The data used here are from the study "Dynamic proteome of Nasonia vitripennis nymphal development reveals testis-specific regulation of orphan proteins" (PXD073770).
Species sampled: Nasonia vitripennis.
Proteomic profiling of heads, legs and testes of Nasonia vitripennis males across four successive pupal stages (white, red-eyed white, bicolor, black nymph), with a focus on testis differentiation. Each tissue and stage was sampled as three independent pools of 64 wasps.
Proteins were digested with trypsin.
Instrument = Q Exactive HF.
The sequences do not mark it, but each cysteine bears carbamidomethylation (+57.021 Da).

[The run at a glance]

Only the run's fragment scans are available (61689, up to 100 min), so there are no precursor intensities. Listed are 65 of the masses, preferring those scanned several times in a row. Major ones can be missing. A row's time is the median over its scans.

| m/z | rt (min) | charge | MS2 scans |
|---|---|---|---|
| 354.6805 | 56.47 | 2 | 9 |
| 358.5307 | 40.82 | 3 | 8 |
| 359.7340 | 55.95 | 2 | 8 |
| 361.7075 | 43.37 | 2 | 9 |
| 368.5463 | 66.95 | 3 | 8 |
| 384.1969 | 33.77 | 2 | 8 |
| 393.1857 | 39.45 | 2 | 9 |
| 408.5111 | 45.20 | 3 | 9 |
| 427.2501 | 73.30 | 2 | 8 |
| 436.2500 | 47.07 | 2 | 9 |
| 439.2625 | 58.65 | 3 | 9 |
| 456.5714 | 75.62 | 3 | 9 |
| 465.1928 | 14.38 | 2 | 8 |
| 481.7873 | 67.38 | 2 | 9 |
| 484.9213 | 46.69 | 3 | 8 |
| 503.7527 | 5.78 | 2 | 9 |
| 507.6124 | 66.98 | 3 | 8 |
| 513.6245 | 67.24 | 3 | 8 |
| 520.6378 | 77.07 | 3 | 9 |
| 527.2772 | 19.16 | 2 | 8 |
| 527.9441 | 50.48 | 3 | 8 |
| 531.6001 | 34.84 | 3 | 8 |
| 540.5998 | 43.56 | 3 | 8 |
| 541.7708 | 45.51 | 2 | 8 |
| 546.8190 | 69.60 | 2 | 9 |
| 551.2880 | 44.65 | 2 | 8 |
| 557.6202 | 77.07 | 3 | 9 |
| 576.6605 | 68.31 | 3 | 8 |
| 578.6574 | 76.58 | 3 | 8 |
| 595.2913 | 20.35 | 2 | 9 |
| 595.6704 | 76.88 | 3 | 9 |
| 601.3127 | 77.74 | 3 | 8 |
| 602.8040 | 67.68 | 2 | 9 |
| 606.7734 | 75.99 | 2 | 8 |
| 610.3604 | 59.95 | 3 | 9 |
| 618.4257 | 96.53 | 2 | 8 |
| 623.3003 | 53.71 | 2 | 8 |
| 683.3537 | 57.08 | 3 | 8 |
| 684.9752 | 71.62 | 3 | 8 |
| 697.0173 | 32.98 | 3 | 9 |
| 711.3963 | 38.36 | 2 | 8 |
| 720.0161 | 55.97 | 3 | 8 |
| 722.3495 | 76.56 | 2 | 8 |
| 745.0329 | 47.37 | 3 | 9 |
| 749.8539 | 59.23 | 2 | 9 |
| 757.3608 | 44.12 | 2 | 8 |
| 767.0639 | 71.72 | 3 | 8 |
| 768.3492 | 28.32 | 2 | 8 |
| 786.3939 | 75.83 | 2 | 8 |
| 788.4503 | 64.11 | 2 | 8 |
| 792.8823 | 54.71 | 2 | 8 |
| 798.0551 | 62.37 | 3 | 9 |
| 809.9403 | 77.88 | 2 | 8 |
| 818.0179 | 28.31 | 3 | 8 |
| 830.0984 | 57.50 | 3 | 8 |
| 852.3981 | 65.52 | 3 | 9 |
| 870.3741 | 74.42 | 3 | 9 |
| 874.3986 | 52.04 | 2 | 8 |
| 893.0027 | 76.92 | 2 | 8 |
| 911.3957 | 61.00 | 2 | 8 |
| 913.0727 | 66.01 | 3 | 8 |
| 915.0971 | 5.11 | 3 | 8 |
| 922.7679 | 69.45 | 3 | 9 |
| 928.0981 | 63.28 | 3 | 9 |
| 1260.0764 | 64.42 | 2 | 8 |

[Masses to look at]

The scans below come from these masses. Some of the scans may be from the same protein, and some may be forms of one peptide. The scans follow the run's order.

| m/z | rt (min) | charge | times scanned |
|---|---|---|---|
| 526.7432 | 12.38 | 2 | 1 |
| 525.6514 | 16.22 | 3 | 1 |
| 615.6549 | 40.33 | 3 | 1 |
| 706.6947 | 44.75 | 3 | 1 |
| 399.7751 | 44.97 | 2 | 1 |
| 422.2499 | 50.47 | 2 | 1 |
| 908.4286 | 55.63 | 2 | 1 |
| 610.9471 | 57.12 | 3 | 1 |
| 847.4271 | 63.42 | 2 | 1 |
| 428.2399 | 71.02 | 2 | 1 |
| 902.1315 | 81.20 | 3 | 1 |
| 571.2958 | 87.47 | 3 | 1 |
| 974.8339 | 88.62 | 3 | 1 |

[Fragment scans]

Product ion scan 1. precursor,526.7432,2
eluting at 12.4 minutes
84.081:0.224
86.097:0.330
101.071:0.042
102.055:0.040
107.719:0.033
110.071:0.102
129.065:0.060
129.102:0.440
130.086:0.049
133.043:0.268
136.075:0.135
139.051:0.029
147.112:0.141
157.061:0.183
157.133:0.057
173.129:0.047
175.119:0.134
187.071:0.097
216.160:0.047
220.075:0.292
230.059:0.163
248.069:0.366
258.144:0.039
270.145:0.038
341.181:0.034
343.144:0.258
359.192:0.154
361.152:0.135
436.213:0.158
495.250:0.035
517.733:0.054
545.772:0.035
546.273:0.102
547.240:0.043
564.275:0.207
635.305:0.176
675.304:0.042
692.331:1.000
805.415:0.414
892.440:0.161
Plausible peptides:
1. CSLGAQSSSR (0.99)
Matched peaks:
86.097 L/I immonium
101.071 Q immonium
129.065 internal-GA
133.043 a(1)
175.119 y(1)
220.075 a(2)
230.059 b(2)-H2O
248.069 b(2)
258.144 internal-SLG
343.144 b(3)-H2O
361.152 b(3)
436.213 y(4)
517.733 precursor-H2O++
547.240 y(5)-NH3
564.275 y(5)
635.305 y(6)
675.304 y(7)-NH3
692.331 y(7)
805.415 y(8)
892.440 y(9)

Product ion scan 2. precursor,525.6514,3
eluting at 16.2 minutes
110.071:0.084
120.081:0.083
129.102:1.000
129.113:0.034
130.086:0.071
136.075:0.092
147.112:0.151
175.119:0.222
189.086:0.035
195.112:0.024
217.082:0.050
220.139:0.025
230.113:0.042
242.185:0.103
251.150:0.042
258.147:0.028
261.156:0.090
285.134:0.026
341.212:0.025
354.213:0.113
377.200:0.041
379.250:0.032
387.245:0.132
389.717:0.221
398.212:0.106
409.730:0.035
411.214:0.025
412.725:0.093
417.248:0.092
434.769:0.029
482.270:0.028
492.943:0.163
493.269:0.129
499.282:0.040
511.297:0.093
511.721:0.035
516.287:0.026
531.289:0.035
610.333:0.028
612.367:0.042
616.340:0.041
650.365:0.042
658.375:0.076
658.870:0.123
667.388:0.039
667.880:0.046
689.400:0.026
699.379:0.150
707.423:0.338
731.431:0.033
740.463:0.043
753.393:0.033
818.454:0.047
Plausible peptides:
1. LKQELKQPVIHNK (0.99)
Matched peaks:
110.071 H immonium
129.102 y(1)-H2O
130.086 y(1)-NH3
147.112 y(1)
242.185 b(2)
261.156 y(2)
354.213 y(6)++
398.212 y(3)
409.730 y(7)-NH3++
434.769 b(7)++
499.282 b(4)
511.297 y(4)
612.367 b(5)
658.375 y(11)-H2O++
658.870 y(11)-NH3++
667.388 y(11)++
707.423 y(6)
731.431 y(12)++
740.463 b(6)
818.454 y(7)-NH3

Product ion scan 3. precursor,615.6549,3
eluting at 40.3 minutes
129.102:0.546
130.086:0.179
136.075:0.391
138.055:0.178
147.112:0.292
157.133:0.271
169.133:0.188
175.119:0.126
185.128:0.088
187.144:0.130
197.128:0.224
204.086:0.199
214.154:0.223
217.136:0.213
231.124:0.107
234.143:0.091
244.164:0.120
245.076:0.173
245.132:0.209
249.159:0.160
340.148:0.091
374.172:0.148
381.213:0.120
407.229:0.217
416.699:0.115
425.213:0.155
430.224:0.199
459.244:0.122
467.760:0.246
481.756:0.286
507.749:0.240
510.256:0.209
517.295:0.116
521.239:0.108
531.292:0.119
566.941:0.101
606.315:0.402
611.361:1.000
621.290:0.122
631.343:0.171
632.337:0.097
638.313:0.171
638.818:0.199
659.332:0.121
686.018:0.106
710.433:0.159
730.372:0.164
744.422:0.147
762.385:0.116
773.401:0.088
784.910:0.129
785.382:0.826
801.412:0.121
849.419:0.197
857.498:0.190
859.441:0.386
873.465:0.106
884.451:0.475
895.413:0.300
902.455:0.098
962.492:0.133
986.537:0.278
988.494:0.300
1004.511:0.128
Plausible peptides:
1. LYNDRAPLTAADVNSPK (0.90)
Matched peaks:
129.102 y(1)-H2O
130.086 y(1)-NH3
136.075 Y immonium
147.112 y(1)
244.164 y(2)
249.159 a(2)
374.172 b(3)-NH3
659.332 y(6)
730.372 y(7)
784.910 y(15)++
801.412 y(8)
884.451 y(9)-H2O
902.455 y(9)

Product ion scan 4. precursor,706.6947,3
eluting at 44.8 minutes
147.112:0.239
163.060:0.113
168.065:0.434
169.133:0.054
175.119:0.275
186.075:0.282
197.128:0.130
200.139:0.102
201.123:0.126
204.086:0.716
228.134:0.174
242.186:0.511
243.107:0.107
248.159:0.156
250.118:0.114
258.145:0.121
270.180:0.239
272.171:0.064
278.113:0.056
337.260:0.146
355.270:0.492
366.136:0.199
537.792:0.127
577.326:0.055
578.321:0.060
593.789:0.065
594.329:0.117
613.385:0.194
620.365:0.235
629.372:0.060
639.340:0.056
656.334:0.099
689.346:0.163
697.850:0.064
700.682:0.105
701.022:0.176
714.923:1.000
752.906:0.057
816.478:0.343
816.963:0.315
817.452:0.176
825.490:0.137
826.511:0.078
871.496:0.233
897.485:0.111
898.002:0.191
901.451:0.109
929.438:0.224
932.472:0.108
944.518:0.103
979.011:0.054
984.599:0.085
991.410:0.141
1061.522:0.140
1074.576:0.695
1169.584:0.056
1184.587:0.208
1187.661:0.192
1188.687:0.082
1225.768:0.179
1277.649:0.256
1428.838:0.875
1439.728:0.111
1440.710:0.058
Plausible peptides:
1. LKIPVN(+892.32)TTALR (0.90)
Matched peaks:
168.065 HexNAc-2H2O oxonium
169.133 b(3)-H2O++
175.119 y(1)
186.075 HexNAc-H2O oxonium
197.128 internal-PV
204.086 HexNAc oxonium
242.186 b(2)
337.260 b(3)-H2O
355.270 b(3)
366.136 HexHexNAc oxonium
613.385 Y0++
714.923 Y1++
871.496 y(8)
897.485 Y3++
1225.768 Y0
1428.838 Y1

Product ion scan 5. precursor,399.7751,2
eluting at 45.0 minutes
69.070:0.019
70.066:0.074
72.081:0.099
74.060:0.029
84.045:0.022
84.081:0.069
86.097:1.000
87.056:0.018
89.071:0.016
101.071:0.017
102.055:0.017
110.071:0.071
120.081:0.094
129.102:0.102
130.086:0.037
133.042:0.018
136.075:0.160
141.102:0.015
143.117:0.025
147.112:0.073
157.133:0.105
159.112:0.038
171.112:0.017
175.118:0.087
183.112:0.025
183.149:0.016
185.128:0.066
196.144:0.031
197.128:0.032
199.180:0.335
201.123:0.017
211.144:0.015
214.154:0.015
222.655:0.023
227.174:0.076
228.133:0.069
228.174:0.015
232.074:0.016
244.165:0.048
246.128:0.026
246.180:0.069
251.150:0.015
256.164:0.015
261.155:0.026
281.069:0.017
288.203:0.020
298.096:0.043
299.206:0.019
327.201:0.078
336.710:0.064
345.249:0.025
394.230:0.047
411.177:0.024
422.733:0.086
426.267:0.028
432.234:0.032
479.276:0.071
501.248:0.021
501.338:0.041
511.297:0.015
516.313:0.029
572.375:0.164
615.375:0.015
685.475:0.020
Plausible peptides:
1. LLAGVVVK (0.99)
Matched peaks:
72.081 V immonium
84.081 K-NH3 immonium
86.097 L/I immonium
129.102 y(1)-H2O
130.086 y(1)-NH3
147.112 y(1)
157.133 internal-LA-CO
185.128 internal-LA
199.180 a(2)
227.174 b(2)
228.133 internal-AGV
246.180 y(2)
256.164 internal-GVV
327.201 internal-AGVV
345.249 y(3)
501.338 y(5)
572.375 y(6)

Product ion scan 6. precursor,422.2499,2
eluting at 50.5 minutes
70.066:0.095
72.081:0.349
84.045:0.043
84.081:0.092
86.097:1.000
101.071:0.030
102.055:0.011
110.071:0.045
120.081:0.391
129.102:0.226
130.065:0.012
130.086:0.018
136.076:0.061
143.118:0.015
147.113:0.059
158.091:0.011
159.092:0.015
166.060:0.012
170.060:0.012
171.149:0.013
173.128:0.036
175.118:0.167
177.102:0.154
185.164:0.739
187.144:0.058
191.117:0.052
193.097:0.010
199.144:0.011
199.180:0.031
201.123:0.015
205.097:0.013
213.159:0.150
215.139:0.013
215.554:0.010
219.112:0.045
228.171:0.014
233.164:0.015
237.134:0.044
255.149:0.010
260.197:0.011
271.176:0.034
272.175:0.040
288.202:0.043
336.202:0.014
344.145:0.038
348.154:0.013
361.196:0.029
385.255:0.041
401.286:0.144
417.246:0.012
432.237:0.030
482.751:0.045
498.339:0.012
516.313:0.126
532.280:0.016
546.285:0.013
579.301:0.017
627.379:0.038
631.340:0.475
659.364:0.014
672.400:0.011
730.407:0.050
Plausible peptides:
1. LVDDLIR (0.99)
Matched peaks:
72.081 V immonium
86.097 L/I immonium
158.091 y(1)-NH3
175.118 y(1)
185.164 a(2)
213.159 b(2)
271.176 y(2)-NH3
288.202 y(2)
344.145 internal-DDL
401.286 y(3)
516.313 y(4)
631.340 y(5)
730.407 y(6)

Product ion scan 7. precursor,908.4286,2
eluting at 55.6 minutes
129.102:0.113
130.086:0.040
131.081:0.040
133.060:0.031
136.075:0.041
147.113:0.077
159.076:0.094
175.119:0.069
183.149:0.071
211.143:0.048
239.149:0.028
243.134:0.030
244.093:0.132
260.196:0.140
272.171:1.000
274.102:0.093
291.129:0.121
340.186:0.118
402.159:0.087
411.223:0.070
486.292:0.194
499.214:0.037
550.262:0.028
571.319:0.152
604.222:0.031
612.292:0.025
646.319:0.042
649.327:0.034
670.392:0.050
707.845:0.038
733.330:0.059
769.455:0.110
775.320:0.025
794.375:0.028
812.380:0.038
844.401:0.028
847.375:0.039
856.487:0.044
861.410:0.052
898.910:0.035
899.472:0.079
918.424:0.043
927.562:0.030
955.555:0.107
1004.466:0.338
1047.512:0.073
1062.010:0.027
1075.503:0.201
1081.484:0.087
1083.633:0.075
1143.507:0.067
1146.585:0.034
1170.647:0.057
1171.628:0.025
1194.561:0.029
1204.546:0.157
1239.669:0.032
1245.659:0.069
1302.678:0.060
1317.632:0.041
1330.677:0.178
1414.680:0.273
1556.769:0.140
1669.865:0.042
Plausible peptides:
1. SADQPIEAPEEVYDPR (0.90)
Matched peaks:
131.081 a(2)
136.075 Y immonium
159.076 b(2)
175.119 y(1)
183.149 internal-PI-CO
211.143 internal-PI
243.134 internal-IE
244.093 internal-DQ
272.171 y(2)
274.102 b(3)
340.186 internal-PIE
402.159 b(4)
411.223 internal-PIEA
499.214 b(5)
550.262 y(4)
612.292 b(6)
649.327 y(5)
707.845 y(12)++
812.380 b(8)
1004.466 y(8)
1075.503 y(9)
1204.546 y(10)
1317.632 y(11)
1414.680 y(12)
Probably mixed in: VRLSDVVSVQSCPEIK, 2+, precursor 908.48. Ions: y(1) 147.113, y(2) 260.196, y(4) 486.292, b(5) 571.319, y(5) 646.319, b(7) 769.455, b(8) 856.487, y(7) 861.410, b(9) 955.555, y(9) 1047.512, y(10) 1146.585, b(11) 1170.647, b(12) 1330.677, b(14) 1556.769, b(15) 1669.865

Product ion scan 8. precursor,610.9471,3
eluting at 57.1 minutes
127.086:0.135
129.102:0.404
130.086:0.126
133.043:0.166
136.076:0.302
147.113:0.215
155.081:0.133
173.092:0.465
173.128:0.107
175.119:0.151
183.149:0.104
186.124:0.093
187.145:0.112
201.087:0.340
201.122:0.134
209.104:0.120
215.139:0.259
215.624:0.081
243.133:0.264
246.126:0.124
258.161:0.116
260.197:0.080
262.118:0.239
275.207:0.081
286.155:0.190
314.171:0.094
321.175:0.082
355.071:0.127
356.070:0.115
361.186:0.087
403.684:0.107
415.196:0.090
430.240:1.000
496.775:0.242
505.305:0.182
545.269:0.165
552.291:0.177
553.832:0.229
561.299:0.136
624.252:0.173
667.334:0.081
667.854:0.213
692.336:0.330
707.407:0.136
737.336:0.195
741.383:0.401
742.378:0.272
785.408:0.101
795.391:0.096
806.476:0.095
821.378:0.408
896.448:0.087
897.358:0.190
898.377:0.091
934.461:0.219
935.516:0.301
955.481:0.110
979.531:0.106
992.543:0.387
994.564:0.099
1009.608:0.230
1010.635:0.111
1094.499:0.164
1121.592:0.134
Plausible peptides:
1. AHPGTCICIEFDPTGR (0.99)
Matched peaks:
133.043 C(cam) immonium
175.119 y(1)
209.104 b(2)
215.624 y(4)++
430.240 y(4)
545.269 y(5)
624.252 b(6)
692.336 y(6)
737.336 b(7)
821.378 y(7)
897.358 b(8)
934.461 y(8)
1094.499 y(9)

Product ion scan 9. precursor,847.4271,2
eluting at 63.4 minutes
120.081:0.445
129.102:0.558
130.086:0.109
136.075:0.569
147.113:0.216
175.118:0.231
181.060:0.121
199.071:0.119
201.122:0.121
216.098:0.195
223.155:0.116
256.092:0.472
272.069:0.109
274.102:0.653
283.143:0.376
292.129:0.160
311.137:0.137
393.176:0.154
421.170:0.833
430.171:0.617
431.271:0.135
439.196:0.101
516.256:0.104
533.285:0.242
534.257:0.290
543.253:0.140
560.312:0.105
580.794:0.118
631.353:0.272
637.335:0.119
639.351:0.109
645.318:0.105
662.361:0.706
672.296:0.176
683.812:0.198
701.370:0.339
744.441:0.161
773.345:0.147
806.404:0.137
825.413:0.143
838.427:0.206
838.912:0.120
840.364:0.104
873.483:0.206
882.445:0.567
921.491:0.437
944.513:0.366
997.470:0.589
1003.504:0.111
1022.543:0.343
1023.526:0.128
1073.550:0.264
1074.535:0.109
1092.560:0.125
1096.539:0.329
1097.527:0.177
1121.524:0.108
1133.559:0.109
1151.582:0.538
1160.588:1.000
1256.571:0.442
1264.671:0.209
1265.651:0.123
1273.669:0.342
Plausible peptides:
1. (+42.01)-SSGFISEAEIAEQRK (0.99)
Matched peaks:
120.081 F immonium
129.102 y(1)-H2O
130.086 y(1)-NH3
147.113 y(1)
199.071 b(2)-H2O
256.092 b(3)-H2O
274.102 b(3)
292.129 internal-SGF
393.176 a(4)
421.170 b(4)
431.271 y(3)
534.257 b(5)
560.312 y(4)
580.794 y(10)++
631.353 y(5)
637.335 y(11)++
744.441 y(6)
838.427 precursor-H2O++
838.912 precursor-NH3++
873.483 y(7)
944.513 y(8)
1073.550 y(9)
1160.588 y(10)
1273.669 y(11)
Probably mixed in: FYQCVDGYPYLNR, 2+, precursor 847.89. Ions: y(1) 175.118, b(2) 311.137, b(3) 439.196, y(5) 662.361, y(7) 882.445, y(8) 997.470, y(9) 1096.539, y(10) 1256.571

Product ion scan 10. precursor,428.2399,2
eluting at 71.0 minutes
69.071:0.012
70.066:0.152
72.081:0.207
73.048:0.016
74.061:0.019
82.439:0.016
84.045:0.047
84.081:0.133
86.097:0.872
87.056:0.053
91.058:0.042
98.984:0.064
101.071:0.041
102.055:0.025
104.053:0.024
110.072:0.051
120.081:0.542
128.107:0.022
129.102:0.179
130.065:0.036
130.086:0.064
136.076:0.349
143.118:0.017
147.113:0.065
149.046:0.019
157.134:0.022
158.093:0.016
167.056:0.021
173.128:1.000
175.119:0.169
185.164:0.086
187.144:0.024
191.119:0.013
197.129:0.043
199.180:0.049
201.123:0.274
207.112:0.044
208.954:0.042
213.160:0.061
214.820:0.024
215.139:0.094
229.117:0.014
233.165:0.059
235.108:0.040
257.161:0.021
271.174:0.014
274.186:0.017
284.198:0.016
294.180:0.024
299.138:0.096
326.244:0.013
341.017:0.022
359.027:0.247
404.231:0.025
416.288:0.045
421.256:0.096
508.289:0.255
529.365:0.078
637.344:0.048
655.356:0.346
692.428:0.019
Plausible peptides:
1. SLFSFVR (0.99)
Matched peaks:
72.081 V immonium
86.097 L/I immonium
120.081 F immonium
158.093 y(1)-NH3
173.128 a(2)
175.119 y(1)
201.123 b(2)
207.112 internal-FS-CO
235.108 internal-FS
257.161 y(2)-NH3
274.186 y(2)
404.231 y(3)-NH3
421.256 y(3)
508.289 y(4)
637.344 y(5)-H2O
655.356 y(5)

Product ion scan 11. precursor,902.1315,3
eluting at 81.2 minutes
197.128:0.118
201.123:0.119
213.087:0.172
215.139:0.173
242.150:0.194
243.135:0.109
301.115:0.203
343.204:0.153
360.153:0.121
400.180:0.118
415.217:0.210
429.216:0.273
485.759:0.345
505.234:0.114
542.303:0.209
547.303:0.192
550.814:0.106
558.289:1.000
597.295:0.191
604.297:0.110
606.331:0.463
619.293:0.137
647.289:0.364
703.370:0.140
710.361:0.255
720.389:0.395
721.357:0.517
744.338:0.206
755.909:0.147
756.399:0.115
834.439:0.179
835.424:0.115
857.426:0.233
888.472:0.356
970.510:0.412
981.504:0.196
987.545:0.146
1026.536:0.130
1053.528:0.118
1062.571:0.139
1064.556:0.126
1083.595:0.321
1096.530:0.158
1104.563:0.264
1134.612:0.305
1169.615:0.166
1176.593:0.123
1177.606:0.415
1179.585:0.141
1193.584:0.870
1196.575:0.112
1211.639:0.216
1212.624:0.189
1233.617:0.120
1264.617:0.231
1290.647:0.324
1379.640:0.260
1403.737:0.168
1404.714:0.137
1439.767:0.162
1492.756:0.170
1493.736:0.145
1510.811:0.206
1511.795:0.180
Plausible peptides:
1. DLHSGHPLILQLDAPDFLYPNEAK as its M+1 isotope (0.99)
Matched peaks:
201.123 a(2)
213.087 internal-PD
242.150 internal-LQ
360.153 internal-PDF
429.216 b(8)++
485.759 b(9)++
542.303 b(10)++
558.289 y(5)
597.295 y(10)++
606.331 b(11)++
619.293 a(6)
647.289 b(6)
720.389 b(13)++
721.357 y(6)
744.338 b(7)
755.909 b(14)++
834.439 y(7)
857.426 b(8)
970.510 b(9)
981.504 y(8)
1064.556 b(19)-H2O++
1083.595 b(10)
1096.530 y(9)
1169.615 y(21)++
1193.584 y(10)
1211.639 b(11)
1264.617 y(11)
1379.640 y(12)
1439.767 b(13)
1510.811 b(14)

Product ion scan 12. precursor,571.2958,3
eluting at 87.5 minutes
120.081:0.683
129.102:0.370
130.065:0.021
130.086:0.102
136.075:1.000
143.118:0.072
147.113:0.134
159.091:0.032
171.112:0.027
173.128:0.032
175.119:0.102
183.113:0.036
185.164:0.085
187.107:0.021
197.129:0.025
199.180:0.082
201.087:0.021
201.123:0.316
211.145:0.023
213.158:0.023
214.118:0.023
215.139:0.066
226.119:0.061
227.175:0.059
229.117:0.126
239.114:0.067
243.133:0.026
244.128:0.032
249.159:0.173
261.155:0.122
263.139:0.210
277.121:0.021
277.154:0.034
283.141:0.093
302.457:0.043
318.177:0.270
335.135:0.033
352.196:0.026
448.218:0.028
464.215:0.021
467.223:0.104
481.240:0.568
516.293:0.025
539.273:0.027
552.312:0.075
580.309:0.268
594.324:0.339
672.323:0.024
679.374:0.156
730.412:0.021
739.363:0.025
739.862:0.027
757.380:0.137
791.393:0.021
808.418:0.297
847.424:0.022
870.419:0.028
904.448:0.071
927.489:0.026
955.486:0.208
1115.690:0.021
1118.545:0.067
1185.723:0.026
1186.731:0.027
Plausible peptides:
1. DLTHLVEFYLYGNK (0.99)
Matched peaks:
120.081 F immonium
129.102 y(1)-H2O
130.086 y(1)-NH3
136.075 Y immonium
147.113 y(1)
185.164 internal-LV-CO
197.129 internal-LT-H2O
201.123 a(2)
213.158 internal-LV
215.139 internal-LT
229.117 b(2)
239.114 internal-TH
244.128 y(2)-NH3
249.159 internal-YL-CO
261.155 y(2)
277.154 internal-YL
318.177 y(3)
335.135 internal-YGN
352.196 internal-LTH
448.218 internal-LYGN
464.215 y(4)-NH3
467.223 b(4)
481.240 y(4)
552.312 a(5)
580.309 b(5)
594.324 y(5)
679.374 b(6)
757.380 y(6)
808.418 b(7)
904.448 y(7)
927.489 a(8)
955.486 b(8)
1118.545 b(9)

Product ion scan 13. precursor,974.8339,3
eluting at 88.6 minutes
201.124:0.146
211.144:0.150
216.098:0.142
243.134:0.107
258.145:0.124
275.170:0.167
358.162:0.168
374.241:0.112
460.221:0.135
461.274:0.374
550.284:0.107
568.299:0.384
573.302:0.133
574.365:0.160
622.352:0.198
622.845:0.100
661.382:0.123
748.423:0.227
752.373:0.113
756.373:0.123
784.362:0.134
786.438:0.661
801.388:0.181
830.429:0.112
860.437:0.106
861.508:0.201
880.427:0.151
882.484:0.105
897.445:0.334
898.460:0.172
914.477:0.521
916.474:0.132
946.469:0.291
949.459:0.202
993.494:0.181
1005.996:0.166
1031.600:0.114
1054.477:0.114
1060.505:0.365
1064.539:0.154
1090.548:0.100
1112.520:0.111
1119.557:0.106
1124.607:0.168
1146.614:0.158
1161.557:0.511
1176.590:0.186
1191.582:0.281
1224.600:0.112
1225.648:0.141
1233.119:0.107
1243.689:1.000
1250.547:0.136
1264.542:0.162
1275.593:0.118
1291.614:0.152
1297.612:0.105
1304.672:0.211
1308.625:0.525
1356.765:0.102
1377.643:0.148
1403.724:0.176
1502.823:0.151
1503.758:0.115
Plausible peptides:
1. LMDEFSVEGNQVSQLPDGLLSSLSNLK as its M+2 isotope (0.90)
Matched peaks:
374.241 y(3)
461.274 y(4)
574.365 y(5)
622.352 y(12)++
661.382 y(6)
748.423 y(7)
786.438 y(15)++
861.508 y(8)
1031.600 y(10)
1146.614 y(11)
1243.689 y(12)
1250.547 b(11)
1356.765 y(13)

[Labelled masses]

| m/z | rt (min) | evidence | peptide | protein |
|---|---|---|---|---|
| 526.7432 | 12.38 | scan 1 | CSLGAQSSSR | DNA/RNA non-specific endonuclease/pyrophosphatase/phosphodiesterase domain-containing protein (A0A7M7G380) |
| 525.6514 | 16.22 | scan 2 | LKQELKQPVIHNK | FAM192A/Fyv6 N-terminal domain-containing protein (A0A7M7G7E9) |
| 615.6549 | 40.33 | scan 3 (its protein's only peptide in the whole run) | LYNDRAPLTAADVNSPK | LEM domain-containing protein 2 (A0A7M7Q3L1) (rests on one peptide) |
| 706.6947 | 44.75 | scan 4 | LKIPVN(+892.32)TTALR | DNA/RNA non-specific endonuclease/pyrophosphatase/phosphodiesterase domain-containing protein (A0A7M7G380) |
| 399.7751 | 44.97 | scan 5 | LLAGVVVK | FAM192A/Fyv6 N-terminal domain-containing protein (A0A7M7G7E9) |
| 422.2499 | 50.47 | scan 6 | LVDDLIR | DNA/RNA non-specific endonuclease/pyrophosphatase/phosphodiesterase domain-containing protein (A0A7M7G380) |
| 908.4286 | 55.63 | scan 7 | SADQPIEAPEEVYDPR | FAM192A/Fyv6 N-terminal domain-containing protein (A0A7M7G7E9) |
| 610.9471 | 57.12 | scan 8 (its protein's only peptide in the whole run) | AHPGTCICIEFDPTGR | THO complex subunit 3 (A0A7M7Q8N4) (rests on one peptide) |
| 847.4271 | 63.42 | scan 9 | (+42.01)-SSGFISEAEIAEQRK | FAM192A/Fyv6 N-terminal domain-containing protein (A0A7M7G7E9) |
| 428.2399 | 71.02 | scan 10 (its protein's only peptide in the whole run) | SLFSFVR | CUE domain-containing protein 2 (A0A7M7PTW6) (rests on one peptide) |
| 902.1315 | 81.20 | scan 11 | DLHSGHPLILQLDAPDFLYPNEAK as its M+1 isotope | DNA/RNA non-specific endonuclease/pyrophosphatase/phosphodiesterase domain-containing protein (A0A7M7G380) |
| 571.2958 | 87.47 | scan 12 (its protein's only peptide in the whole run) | DLTHLVEFYLYGNK | Leucine-rich repeat protein soc-2 homolog (A0A7M7G5D0) (rests on one peptide) |
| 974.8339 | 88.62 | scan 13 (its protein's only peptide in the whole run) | LMDEFSVEGNQVSQLPDGLLSSLSNLK as its M+2 isotope | Leucine-rich repeat protein soc-2 homolog (A0A7M7G5D0) (rests on one peptide) |

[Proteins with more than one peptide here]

- Scans 1, 4, 6 and 11: 4 peptides of DNA/RNA non-specific endonuclease/pyrophosphatase/phosphodiesterase domain-containing protein (A0A7M7G380). These scans cover residues 37-71, 121-130 and 290-296 of its 421 residues.
- Scans 2, 5, 7 and 9: 4 peptides of FAM192A/Fyv6 N-terminal domain-containing protein (100122645, A0A7M7G7E9). These scans cover residues 2-16, 27-42, 121-133 and 146-153 of its 259 residues.
- Scans 12 and 13: 2 peptides of Leucine-rich repeat protein soc-2 homolog (100120349, A0A7M7G5D0). These scans cover residues 122-135 and 309-335 of its 582 residues.